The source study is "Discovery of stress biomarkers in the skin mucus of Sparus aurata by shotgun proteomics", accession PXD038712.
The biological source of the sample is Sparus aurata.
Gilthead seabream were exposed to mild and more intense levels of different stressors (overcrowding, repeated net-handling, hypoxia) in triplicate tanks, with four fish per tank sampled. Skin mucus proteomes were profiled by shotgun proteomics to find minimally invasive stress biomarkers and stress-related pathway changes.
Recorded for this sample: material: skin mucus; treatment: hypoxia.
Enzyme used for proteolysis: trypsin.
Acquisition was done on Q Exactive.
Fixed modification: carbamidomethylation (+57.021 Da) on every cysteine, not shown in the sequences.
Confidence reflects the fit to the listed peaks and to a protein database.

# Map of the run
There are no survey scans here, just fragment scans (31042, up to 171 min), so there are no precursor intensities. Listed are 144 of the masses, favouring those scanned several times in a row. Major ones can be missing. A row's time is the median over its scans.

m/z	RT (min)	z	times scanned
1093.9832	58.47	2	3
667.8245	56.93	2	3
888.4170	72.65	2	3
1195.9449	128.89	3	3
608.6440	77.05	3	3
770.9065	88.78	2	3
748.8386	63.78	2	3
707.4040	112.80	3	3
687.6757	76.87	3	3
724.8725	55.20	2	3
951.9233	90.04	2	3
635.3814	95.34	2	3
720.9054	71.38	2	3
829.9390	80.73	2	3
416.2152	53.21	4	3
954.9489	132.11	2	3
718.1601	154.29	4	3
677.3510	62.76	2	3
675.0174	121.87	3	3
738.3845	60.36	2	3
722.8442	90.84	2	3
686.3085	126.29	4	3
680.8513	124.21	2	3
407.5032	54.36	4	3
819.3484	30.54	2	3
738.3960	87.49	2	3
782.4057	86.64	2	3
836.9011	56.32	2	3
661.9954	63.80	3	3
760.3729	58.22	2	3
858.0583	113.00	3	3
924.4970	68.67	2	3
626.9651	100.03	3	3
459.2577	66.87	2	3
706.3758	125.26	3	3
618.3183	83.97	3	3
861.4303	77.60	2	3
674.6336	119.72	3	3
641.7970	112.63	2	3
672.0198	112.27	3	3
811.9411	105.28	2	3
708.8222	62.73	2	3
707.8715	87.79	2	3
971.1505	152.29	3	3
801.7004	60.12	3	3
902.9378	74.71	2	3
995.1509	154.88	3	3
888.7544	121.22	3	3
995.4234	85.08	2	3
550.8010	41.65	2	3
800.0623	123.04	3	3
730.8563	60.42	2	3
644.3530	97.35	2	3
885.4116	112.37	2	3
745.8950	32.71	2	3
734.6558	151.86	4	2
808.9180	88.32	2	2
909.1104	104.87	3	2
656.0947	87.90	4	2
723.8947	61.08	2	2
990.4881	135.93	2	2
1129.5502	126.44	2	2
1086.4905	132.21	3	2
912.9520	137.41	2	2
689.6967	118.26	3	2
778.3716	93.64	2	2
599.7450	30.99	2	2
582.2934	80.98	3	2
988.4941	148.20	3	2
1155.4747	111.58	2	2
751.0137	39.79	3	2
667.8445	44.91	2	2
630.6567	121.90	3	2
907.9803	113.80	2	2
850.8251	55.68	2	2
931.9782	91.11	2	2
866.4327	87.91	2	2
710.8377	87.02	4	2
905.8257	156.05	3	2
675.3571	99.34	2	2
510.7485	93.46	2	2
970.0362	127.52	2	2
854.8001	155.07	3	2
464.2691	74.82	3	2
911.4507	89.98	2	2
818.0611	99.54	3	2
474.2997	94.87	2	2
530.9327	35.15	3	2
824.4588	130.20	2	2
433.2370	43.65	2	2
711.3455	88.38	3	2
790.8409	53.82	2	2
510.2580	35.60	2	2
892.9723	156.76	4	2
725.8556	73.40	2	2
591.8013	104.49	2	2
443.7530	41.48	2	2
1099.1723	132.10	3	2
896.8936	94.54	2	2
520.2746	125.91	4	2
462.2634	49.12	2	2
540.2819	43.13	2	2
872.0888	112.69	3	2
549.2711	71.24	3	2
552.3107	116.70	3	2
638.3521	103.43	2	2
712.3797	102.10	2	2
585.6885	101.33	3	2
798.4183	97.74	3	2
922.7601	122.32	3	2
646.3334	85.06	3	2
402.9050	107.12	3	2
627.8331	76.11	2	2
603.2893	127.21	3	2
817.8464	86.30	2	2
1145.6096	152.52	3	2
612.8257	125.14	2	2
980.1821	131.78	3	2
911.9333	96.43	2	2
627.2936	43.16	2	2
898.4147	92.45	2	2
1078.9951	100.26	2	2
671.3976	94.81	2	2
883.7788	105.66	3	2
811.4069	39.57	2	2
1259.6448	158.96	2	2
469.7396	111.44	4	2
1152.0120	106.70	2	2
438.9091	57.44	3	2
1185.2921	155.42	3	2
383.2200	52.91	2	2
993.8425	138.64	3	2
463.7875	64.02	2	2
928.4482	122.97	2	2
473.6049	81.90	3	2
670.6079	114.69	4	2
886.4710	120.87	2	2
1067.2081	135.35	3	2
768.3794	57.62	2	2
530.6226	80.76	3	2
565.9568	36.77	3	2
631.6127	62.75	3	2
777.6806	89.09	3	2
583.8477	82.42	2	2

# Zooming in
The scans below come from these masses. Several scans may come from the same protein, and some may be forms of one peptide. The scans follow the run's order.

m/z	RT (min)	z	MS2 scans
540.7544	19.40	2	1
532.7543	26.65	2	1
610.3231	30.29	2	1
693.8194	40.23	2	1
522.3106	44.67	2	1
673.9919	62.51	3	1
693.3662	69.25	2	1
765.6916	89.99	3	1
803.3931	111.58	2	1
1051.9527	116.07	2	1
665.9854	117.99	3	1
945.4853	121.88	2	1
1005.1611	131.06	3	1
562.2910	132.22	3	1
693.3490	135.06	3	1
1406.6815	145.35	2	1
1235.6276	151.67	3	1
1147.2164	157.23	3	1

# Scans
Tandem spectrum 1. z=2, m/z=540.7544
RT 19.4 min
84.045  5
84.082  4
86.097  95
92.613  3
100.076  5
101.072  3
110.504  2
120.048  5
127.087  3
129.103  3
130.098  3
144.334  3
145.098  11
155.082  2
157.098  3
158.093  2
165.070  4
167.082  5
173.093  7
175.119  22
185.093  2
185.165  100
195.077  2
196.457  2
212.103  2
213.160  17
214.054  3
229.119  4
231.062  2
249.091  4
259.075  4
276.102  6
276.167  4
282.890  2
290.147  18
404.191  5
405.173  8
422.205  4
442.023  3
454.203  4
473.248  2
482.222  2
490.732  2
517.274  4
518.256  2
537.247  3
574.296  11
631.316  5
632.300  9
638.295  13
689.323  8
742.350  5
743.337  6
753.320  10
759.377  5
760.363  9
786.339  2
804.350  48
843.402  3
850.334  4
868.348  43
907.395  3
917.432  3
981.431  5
Shortlist:
#1 VIDDTNM[Oxidation]TR	confident, 99%
Marked peaks:
86.097	imm. L/I
158.093	y1-NH3
175.119	y1
185.165	a2
213.160	b2
229.119	int. ID
231.062	int. DD
249.091	int. M[Oxidation]T
276.167	y2
473.248	y4-CH4SO
537.247	y4
574.296	y5-CH4SO
638.295	y5
689.323	y6-CH4SO
753.320	y6
804.350	y7-CH4SO
850.334	y7-H2O
868.348	y7
917.432	y8-CH4SO
981.431	y8
Probable co-eluting peptide: ATM[Oxidation]QNLNDR [z=2] - b2 173.093, y2 290.147, y3 404.191, y4 517.274, y5 631.316, y6 759.377

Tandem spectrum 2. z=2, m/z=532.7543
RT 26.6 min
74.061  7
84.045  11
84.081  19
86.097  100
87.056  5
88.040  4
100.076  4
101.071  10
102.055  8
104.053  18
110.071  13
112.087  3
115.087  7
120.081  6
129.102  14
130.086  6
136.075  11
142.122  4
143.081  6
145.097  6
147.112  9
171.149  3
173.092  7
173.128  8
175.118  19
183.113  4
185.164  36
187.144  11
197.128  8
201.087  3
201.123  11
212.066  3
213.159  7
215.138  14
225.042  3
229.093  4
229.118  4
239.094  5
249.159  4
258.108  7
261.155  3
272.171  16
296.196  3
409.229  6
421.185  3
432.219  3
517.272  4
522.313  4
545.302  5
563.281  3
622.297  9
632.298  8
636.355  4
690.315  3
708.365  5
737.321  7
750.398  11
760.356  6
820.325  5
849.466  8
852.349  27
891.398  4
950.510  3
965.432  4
Relative to scan 1, this peptide measures about 16.00 Da lighter. Recurring here: that scan's b2 and y1. Moved by the same mass: that scan's y5 to 622.297, y6 to 737.321, y7 to 852.349, y8 to 965.432.
Shortlist:
#1 VIDDTNMTR	confident, 99%
Marked peaks:
74.061	imm. T
86.097	imm. L/I
87.056	imm. N
88.040	imm. D
104.053	imm. M
112.087	imm. R-NH3
175.118	y1
185.164	a2
213.159	b2
622.297	y5
737.321	y6
852.349	y7
965.432	y8
Probable co-eluting peptide: ITVNNLHPR [z=2] - b2 215.138, y2 272.171, y3 409.229, y4 522.313, y5 636.355, y6 750.398, y7 849.466, y8 950.510

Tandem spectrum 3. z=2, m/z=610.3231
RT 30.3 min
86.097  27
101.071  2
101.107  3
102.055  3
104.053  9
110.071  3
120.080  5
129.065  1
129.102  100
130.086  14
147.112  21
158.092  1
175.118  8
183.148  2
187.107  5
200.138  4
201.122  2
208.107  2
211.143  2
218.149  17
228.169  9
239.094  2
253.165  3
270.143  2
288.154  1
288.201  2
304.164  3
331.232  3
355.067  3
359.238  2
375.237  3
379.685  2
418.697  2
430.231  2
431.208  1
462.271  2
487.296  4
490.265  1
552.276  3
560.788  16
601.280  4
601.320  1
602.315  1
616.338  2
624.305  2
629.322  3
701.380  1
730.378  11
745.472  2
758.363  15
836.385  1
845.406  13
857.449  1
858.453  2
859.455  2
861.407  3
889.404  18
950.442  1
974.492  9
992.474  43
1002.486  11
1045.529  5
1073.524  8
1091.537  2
Shortlist:
#1 VKFDNEQAIR	confident, 99%
Marked peaks:
86.097	imm. L/I
101.071	imm. Q
101.107	imm. K
102.055	imm. E
120.080	imm. F
158.092	y1-NH3
175.118	y1
211.143	b2-NH3
228.169	b2
288.201	y2
359.238	y3
375.237	b3
431.208	b7²⁺
462.271	a4
487.296	y4
490.265	b4
552.276	y9-NH3²⁺
560.788	y9²⁺
601.320	precursor-H2O²⁺
616.338	y5
730.378	y6
845.406	y7
861.407	b7
992.474	y8
1045.529	b9

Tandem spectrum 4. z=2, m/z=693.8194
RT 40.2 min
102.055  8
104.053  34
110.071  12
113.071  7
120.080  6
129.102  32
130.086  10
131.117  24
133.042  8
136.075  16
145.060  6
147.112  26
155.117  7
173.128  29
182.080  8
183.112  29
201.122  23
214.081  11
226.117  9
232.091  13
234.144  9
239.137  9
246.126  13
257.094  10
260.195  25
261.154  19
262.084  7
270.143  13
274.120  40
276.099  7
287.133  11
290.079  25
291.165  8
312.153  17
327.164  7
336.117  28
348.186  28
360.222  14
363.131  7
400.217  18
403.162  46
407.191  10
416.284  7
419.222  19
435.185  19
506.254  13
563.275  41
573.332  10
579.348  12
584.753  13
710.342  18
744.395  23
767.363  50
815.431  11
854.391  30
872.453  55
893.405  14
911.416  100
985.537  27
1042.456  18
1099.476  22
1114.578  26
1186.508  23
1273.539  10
Shortlist:
#1 LSSGMGSGFGSAGGSK	confident, 99%
Marked peaks:
104.053	imm. M
120.080	imm. F
129.102	y1-H2O
130.086	y1-NH3
145.060	int. SG
147.112	y1
173.128	a2
183.112	b2-H2O
201.122	b2
214.081	int. SSG-H2O
232.091	int. SSG
234.144	y2
270.143	b3-H2O
276.099	int. SGM
291.165	y3
327.164	b4-H2O
348.186	y4
363.131	int. SSGM
419.222	y5
506.254	y6
563.275	y7
584.753	y14-H2O²⁺
710.342	y8
767.363	y9
854.391	y10
893.405	y11-H2O
911.416	y11
1042.456	y12
1099.476	y13
1186.508	y14
1273.539	y15
Probable co-eluting peptide: ICELGAGNGGVVNK [z=2] - y2 261.154, b2 274.120, y3 360.222, b3 403.162, y6 573.332, y8 744.395, y9 815.431, y10 872.453, y11 985.537, y12 1114.578

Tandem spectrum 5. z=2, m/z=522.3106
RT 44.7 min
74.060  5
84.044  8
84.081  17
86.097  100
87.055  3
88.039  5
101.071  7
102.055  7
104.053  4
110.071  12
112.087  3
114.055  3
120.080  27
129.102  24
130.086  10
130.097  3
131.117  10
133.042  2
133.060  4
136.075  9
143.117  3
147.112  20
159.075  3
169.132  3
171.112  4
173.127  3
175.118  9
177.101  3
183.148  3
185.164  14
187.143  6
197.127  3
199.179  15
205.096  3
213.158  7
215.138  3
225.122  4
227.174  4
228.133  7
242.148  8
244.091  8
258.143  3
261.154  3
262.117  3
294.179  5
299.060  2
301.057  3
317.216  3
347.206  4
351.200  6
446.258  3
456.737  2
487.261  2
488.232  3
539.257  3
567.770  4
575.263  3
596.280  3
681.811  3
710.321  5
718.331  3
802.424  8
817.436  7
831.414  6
Shortlist:
#1 LLTEQLQAK	likely, 80%
Marked peaks:
74.060	imm. T
84.044	imm. E-H2O
84.081	imm. K-NH3
86.097	imm. L/I
101.071	imm. Q
102.055	imm. E
129.102	y1-H2O
130.086	y1-NH3
147.112	y1
199.179	a2
227.174	b2
294.179	y5²⁺
817.436	y7

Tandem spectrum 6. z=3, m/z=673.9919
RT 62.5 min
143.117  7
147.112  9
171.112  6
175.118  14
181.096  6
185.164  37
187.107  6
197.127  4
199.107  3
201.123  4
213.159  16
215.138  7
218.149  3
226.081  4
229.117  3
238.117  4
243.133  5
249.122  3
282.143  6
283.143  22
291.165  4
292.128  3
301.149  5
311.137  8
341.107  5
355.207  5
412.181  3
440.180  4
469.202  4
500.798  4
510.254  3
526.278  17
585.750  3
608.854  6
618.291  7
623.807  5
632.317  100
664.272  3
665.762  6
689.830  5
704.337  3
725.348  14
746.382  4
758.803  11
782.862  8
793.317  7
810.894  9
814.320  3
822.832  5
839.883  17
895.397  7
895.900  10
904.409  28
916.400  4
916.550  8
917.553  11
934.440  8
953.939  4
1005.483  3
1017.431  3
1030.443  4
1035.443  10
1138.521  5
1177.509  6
Shortlist:
#1 LVENDADPDTVREVYER	confident, 99%
Marked peaks:
175.118	y1
185.164	a2
201.123	int. TV
213.159	b2
229.117	int. VE
526.278	y8²⁺
623.807	y10-NH3²⁺
632.317	y10²⁺
689.830	y11²⁺
725.348	y12²⁺
782.862	y13²⁺
839.883	y14²⁺
895.397	y15-H2O²⁺
895.900	y15-H2O²⁺ isotope
904.409	y15²⁺
953.939	y16²⁺

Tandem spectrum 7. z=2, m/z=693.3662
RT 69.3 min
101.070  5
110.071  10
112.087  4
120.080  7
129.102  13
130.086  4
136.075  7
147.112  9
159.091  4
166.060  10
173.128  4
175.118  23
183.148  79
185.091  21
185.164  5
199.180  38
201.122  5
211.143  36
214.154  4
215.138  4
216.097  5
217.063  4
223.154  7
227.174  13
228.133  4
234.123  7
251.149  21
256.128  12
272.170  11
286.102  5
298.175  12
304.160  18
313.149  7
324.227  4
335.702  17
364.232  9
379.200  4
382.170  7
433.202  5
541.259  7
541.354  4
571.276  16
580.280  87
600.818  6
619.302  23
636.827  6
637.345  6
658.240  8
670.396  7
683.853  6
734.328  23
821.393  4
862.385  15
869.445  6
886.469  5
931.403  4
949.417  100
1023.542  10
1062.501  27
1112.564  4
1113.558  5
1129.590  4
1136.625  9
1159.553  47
Shortlist:
#1 LLPLSQDSVEER	confident, 99%
Marked peaks:
101.070	imm. Q
112.087	imm. R-NH3
173.128	int. LS-CO
175.118	y1
183.148	int. LP-CO
199.180	a2
201.122	int. LS
211.143	int. LP
216.097	int. SQ
227.174	b2
298.175	int. PLS
304.160	y2
324.227	b3
433.202	y3
541.259	int. PLSQD
571.276	y10-H2O²⁺
580.280	y10²⁺
619.302	y5
636.827	y11²⁺
734.328	y6
862.385	y7
931.403	y8-H2O
949.417	y8
1062.501	y9
1159.553	y10

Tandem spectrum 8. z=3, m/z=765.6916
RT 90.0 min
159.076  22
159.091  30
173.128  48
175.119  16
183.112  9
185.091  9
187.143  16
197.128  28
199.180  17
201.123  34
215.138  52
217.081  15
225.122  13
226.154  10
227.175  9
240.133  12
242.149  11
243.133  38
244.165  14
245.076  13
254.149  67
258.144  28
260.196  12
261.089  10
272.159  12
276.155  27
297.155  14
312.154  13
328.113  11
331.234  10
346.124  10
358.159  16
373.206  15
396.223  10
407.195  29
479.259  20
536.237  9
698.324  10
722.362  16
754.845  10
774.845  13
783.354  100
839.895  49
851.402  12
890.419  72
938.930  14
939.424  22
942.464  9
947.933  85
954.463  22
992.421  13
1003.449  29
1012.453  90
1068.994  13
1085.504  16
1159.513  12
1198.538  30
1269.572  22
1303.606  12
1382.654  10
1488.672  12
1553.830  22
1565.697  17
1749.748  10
Shortlist:
#1 ASLEDTLGNTELRNNMEMEK	confident, 99%
Marked peaks:
159.076	b2
173.128	int. SL-CO
183.112	int. SL-H2O
187.143	int. TL-CO
197.128	int. TL-H2O
201.123	int. SL
215.138	int. TL
217.081	int. DT
225.122	int. LE-H2O
243.133	int. LE
244.165	a3
245.076	int. ED
254.149	b3-H2O
258.144	y2-H2O
261.089	int. ME
272.159	b3
276.155	y2
328.113	int. EDT-H2O
346.124	int. EDT
358.159	int. LED
407.195	y3
536.237	y4
754.845	y12²⁺
774.845	y13-NH3²⁺
783.354	y13²⁺
839.895	y14²⁺
890.419	y15²⁺
938.930	y16-H2O²⁺
939.424	y16-NH3²⁺
947.933	y16²⁺
1003.449	y17-H2O²⁺
1012.453	y17²⁺
1068.994	y18²⁺
1565.697	y13

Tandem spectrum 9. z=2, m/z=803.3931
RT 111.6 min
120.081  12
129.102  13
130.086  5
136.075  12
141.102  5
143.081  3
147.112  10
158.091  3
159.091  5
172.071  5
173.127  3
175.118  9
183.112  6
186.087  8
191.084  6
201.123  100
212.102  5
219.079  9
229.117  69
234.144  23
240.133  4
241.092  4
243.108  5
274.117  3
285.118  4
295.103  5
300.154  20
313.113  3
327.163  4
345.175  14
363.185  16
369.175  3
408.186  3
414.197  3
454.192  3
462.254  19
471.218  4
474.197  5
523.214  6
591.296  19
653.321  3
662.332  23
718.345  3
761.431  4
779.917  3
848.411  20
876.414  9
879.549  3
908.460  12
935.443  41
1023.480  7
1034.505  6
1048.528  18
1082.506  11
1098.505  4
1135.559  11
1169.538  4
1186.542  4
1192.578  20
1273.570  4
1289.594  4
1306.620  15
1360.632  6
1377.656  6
Shortlist:
#1 DLANGSLSWAEVESK	confident, 99%
Marked peaks:
129.102	y1-H2O
130.086	y1-NH3
147.112	y1
158.091	int. AN-CO
159.091	imm. W
172.071	int. NG
186.087	int. AN
201.123	a2
229.117	b2
234.144	y2
243.108	int. ANG
274.117	int. SW
300.154	b3
345.175	y3-H2O
363.185	y3
414.197	b4
454.192	b5-NH3
462.254	y4
471.218	b5
474.197	int. SWAE
591.296	y5
653.321	b7-H2O
662.332	y6
848.411	y7
935.443	y8
1048.528	y9
1135.559	y10
1192.578	y11
1289.594	y12-NH3
1306.620	y12
1360.632	y13-NH3
1377.656	y13

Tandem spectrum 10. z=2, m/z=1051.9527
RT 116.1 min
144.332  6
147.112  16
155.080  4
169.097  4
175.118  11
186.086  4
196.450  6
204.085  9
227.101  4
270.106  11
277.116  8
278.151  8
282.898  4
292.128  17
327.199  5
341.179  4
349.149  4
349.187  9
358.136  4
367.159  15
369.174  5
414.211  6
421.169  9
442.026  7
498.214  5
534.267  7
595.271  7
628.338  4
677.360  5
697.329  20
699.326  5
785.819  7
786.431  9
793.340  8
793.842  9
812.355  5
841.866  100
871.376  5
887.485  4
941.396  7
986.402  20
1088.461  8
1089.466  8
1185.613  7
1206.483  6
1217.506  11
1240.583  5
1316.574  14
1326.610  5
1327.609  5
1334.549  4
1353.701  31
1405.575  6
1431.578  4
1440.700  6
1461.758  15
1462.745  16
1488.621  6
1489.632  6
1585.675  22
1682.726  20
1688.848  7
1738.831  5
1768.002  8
Shortlist:
#1 SGFEPPGDVEFEDYGQAMK	confident, 99%
Marked peaks:
147.112	y1
155.080	int. PG
186.086	int. GQ
227.101	int. EP
270.106	int. PGD
277.116	int. FE
278.151	y2
292.128	b3
349.149	int. YGQ
349.187	y3
367.159	int. PPGD
369.174	int. PGDV
421.169	b4
498.214	int. PGDVE
534.267	y5
595.271	int. PPGDVE
697.329	y6
793.340	y14²⁺
793.842	y14²⁺ isotope
812.355	y7
841.866	y15²⁺
941.396	y8
1088.461	y9
1089.466	y9 isotope
1217.506	y10
1316.574	y11
1488.621	y13
1489.632	y13 isotope
1585.675	y14
1682.726	y15

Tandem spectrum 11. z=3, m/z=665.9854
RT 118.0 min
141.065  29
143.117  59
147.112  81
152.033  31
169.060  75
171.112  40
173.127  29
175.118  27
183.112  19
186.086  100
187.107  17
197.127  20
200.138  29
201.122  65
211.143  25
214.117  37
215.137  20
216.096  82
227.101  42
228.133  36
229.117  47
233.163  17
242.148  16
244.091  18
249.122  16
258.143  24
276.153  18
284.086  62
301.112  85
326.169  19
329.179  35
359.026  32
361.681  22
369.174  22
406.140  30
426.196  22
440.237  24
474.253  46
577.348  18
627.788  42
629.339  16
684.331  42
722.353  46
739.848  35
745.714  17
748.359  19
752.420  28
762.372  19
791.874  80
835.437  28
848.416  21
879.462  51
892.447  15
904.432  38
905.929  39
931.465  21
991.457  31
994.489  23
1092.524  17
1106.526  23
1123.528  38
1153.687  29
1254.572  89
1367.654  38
Shortlist:
#1 GQDLSQIMEDVRANYEK	confident, 99%
Marked peaks:
147.112	y1
169.060	b2-NH3
173.127	int. LS-CO
183.112	int. LS-H2O
186.086	b2
201.122	int. LS
216.096	int. SQ
229.117	int. DL
242.148	int. QI
244.091	int. QD
258.143	y2-H2O
276.153	y2
284.086	b3-NH3
301.112	b3
329.179	int. LSQ
440.237	y7²⁺
627.788	y10²⁺
684.331	y11²⁺
739.848	y12-NH3²⁺
748.359	y12²⁺
791.874	y13²⁺
848.416	y14²⁺
879.462	y7
905.929	y15²⁺
994.489	y8
1123.528	y9
1254.572	y10
1367.654	y11

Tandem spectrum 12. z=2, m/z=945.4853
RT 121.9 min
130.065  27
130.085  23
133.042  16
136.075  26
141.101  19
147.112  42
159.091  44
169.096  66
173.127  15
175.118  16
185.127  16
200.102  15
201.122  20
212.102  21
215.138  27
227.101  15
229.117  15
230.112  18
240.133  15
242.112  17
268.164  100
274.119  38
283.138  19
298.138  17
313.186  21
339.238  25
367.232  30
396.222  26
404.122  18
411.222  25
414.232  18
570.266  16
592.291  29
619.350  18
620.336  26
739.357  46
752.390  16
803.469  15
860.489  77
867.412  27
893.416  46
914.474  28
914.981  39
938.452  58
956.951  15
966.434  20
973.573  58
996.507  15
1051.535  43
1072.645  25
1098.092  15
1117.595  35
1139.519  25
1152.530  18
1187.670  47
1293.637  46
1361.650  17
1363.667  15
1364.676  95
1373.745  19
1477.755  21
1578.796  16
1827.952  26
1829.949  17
Shortlist:
#1 ICDQWDVLGALTQSRK	probable, 90%
Marked peaks:
130.085	y1-NH3
133.042	imm. C(cam)
147.112	y1
159.091	imm. W
274.119	b2
404.122	int. CDQ
619.350	y5
803.469	y7
860.489	y8
973.573	y9
1072.645	y10
1187.670	y11
1373.745	y12
Probable co-eluting peptide: LAQTLANQLAQFTDTQK [z=2] - b2 185.127, b3 313.186, b4 414.232, y5 592.291, y6 739.357, y7 867.412, y8 938.452, y9 1051.535, y11 1293.637, y12 1364.676, y13 1477.755, y14 1578.796

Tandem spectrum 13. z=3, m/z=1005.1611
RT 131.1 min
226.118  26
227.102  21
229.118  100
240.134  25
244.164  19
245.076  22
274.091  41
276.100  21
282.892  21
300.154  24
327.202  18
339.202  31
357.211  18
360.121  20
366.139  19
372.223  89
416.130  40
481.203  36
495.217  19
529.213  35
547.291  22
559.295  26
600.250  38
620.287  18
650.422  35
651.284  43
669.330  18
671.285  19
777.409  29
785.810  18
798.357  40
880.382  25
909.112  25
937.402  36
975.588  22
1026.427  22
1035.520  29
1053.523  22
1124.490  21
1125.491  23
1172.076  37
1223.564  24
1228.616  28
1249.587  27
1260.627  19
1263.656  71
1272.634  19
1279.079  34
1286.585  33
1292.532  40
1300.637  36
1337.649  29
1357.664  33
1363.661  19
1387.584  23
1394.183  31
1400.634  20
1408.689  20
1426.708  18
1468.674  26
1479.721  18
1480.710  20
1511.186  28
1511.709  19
Shortlist:
#1 DLANGSLSWAEVESKYPIFEGQETSKK	probable, 90%
Marked peaks:
229.118	b2
300.154	b3
777.409	y7
1035.520	y18²⁺
1053.523	y9
1172.076	y20²⁺
1228.616	y21²⁺
1263.656	y11
1300.637	y23²⁺
1357.664	y24²⁺
1426.708	y12

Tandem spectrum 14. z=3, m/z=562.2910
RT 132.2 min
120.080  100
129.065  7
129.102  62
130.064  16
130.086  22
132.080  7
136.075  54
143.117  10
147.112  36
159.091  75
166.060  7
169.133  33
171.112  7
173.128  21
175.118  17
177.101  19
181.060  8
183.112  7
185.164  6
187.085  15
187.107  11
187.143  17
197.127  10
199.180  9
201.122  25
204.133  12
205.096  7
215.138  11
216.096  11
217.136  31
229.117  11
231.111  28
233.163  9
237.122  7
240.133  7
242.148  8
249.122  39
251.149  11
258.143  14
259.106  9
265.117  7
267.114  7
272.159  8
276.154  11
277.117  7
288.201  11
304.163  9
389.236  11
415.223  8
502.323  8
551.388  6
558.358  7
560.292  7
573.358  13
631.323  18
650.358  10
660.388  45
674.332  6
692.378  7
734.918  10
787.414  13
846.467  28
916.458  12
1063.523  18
Shortlist:
#1 IMYTIFEHTFQVR	probable, 90%
Marked peaks:
120.080	imm. F
136.075	imm. Y
175.118	y1
217.136	a2
650.358	y5
787.414	y6
916.458	y7
1063.523	y8

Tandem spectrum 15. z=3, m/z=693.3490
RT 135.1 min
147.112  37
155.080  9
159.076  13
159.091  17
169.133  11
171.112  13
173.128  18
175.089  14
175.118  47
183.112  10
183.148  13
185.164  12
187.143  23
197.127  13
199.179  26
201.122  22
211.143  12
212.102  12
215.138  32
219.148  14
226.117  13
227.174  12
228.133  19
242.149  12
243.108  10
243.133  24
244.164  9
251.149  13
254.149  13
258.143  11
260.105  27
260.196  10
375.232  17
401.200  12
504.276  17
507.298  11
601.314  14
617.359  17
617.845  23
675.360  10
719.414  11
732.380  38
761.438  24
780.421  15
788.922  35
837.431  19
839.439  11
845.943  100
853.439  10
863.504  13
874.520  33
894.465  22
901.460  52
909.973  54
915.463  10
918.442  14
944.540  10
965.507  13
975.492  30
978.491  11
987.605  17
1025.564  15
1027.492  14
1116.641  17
Shortlist:
#1 GAMQNLNDRLANYLETVR	probable, 90%
Marked peaks:
173.128	int. TV-CO
175.118	y1
183.112	int. TV-H2O
201.122	int. TV
215.138	int. LE-CO
228.133	int. NL
243.108	int. QN
243.133	int. LE
260.105	b3
375.232	y3
504.276	y4
617.359	y5
617.845	y10²⁺
675.360	y11²⁺
732.380	y12²⁺
780.421	y6
788.922	y13²⁺
837.431	y14-NH3²⁺
845.943	y14²⁺
894.465	y7
901.460	y15-NH3²⁺
909.973	y15²⁺
965.507	y8
975.492	y16²⁺

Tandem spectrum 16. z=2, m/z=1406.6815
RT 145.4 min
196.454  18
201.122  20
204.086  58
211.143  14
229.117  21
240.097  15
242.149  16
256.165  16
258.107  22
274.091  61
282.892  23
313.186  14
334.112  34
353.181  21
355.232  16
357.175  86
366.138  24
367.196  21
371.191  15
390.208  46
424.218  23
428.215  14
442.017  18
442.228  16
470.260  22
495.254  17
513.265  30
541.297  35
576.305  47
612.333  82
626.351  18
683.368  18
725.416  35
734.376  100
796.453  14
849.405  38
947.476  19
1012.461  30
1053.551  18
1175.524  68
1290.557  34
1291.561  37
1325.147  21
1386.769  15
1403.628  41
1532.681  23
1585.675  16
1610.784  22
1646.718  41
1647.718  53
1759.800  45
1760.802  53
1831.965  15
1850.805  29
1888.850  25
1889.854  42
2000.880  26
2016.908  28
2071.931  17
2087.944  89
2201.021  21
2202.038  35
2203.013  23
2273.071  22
Shortlist:
#1 VEQIAAIAQELNELDYYDSASVNTR	confident, 99%
Marked peaks:
201.122	a2
229.117	b2
240.097	int. EQ-H2O
242.149	int. QI
256.165	int. IAA
258.107	int. EQ
313.186	int. QIA
353.181	int. EQI-H2O
357.175	b3
371.191	int. EQI
390.208	y3
442.228	int. EQIA
470.260	b4
541.297	b5
576.305	y5
612.333	b6
725.416	b7
734.376	y7
796.453	b8
849.405	y8
1012.461	y9
1053.551	b10
1175.524	y10
1290.557	y11
1291.561	y11 isotope
1403.628	y12
1532.681	y13
1646.718	y14
1647.718	y14 isotope
1759.800	y15
1760.802	y15 isotope
1888.850	y16
1889.854	y16 isotope
2016.908	y17
2087.944	y18
2201.021	y19
2202.038	y19 isotope

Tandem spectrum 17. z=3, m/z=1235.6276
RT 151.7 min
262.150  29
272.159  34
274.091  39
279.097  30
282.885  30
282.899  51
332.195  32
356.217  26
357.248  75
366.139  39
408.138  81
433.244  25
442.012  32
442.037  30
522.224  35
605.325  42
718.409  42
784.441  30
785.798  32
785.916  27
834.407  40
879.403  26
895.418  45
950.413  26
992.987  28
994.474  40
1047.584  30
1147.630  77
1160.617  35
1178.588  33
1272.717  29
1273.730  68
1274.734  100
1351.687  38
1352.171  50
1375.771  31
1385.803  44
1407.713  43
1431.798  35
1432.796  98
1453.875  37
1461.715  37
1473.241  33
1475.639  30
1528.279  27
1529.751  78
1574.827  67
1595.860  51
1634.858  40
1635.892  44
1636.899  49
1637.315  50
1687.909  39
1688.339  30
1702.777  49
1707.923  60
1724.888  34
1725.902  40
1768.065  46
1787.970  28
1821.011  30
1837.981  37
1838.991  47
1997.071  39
Shortlist:
#1 AFLTTLN[Deamidated]ELNDYAGQHEVIAENLTSQIITELSR	likely, 75%
#2 AFLTTLNELN[Deamidated]DYAGQHEVIAENLTSQIITELSR	unlikely, 10%
The fragments leave the site open.
Marked peaks (top candidate):
262.150	y2
332.195	b3
433.244	b4
605.325	y5
718.409	y6
895.418	b16²⁺
1147.630	y10
1407.713	y25²⁺
1529.751	y27²⁺
1574.827	y14
1687.909	y15

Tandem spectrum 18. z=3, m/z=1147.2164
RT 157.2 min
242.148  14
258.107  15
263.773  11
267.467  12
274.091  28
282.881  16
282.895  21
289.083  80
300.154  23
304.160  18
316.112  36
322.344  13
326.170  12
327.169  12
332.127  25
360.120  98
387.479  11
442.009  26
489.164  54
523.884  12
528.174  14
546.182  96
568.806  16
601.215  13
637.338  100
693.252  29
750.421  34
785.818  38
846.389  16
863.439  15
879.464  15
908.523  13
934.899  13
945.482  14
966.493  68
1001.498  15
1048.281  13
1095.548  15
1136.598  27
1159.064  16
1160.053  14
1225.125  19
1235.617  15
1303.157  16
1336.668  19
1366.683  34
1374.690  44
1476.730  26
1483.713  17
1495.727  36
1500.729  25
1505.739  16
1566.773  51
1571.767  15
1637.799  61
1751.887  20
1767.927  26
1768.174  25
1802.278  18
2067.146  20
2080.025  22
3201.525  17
Shortlist:
#1 [Acetyl]-MDAEGFGELLQQAEQLAAETEAVSELPHVER	confident, 99%
Marked peaks:
242.148	int. LQ
258.107	int. EQ
289.083	b2
300.154	int. GEL
304.160	y2
316.112	int. DAE
332.127	a3
360.120	b3
489.164	b4
528.174	b5-H2O
546.182	b5
568.806	y10²⁺
637.338	y5
693.252	b6
750.421	y6
879.464	y7
966.493	y8
1136.598	y10
1159.064	y21-H2O²⁺
1336.668	y24-H2O²⁺
1366.683	y12
1495.727	y13
1566.773	y14
1637.799	y15

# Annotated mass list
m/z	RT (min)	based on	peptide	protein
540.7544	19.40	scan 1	VIDDTNM[Oxidation]TR	Keratin 18b (A0A671XAV3) (or a close relative)
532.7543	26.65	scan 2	VIDDTNMTR	Keratin 18b (A0A671XAV3) (or a close relative)
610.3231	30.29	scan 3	VKFDNEQAIR	Keratin 18b (A0A671XAV3) (or a close relative)
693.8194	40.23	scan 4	LSSGMGSGFGSAGGSK	Keratin 18b (A0A671XAV3) (or a close relative)
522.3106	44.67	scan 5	LLTEQLQAK (uncertain)	azi2, if the peptide is right
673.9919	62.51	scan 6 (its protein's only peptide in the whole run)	LVENDADPDTVREVYER	CRNKL1 (rests on one peptide)
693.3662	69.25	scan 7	LLPLSQDSVEER	NUP93
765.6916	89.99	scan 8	ASLEDTLGNTELRNNMEMEK	Keratin 18b (A0A671XAV3) (or a close relative)
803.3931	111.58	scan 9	DLANGSLSWAEVESK	GARS1
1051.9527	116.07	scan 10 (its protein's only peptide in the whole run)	SGFEPPGDVEFEDYGQAMK	FNBP1 (rests on one peptide)
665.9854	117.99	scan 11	GQDLSQIMEDVRANYEK	Keratin 18b (A0A671XAV3) (or a close relative)
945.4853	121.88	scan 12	ICDQWDVLGALTQSRK	ACTN4
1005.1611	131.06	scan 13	DLANGSLSWAEVESKYPIFEGQETSKK	GARS1
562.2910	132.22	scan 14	IMYTIFEHTFQVR	GARS1
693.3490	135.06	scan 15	GAMQNLNDRLANYLETVR	Keratin 18b (A0A671XAV3) (or a close relative)
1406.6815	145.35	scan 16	VEQIAAIAQELNELDYYDSASVNTR	ACTN4
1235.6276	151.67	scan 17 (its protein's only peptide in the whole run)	AFLTTLN[Deamidated]ELNDYAGQHEVIAENLTSQIITELSR (site uncertain)	FNBP1 (rests on one peptide)
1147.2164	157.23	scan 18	[Acetyl]-MDAEGFGELLQQAEQLAAETEAVSELPHVER	NUP93

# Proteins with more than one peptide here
- Scans 1, 2, 3, 4, 8, 11 and 15: 6 peptides of Keratin 18b (LOC115584132, A0A671XAV3). These scans cover residues 63-78, 91-108, 175-184, 197-205, 251-267 and 327-346 of its 411 residues.
- Scans 7 and 18: 2 peptides of Nuclear pore complex protein Nup93 (NUP93, A0A671V5B0). These scans cover residues 1-31 and 720-731 of its 820 residues.
- Scans 9, 13 and 14: 3 peptides of Glycine--tRNA ligase (GARS1, A0A671WEN4). These scans cover residues 593-605 and 717-743 of its 748 residues.
- Scans 10 and 17: 2 peptides of Formin binding protein 1 (FNBP1, A0A671X6J2). These scans cover residues 96-128 and 298-316 of its 665 residues.
- Scans 12 and 16: 2 peptides of Actinin alpha 4 (ACTN4, A0A671WKF9). These scans cover residues 438-462 and 466-481 of its 814 residues.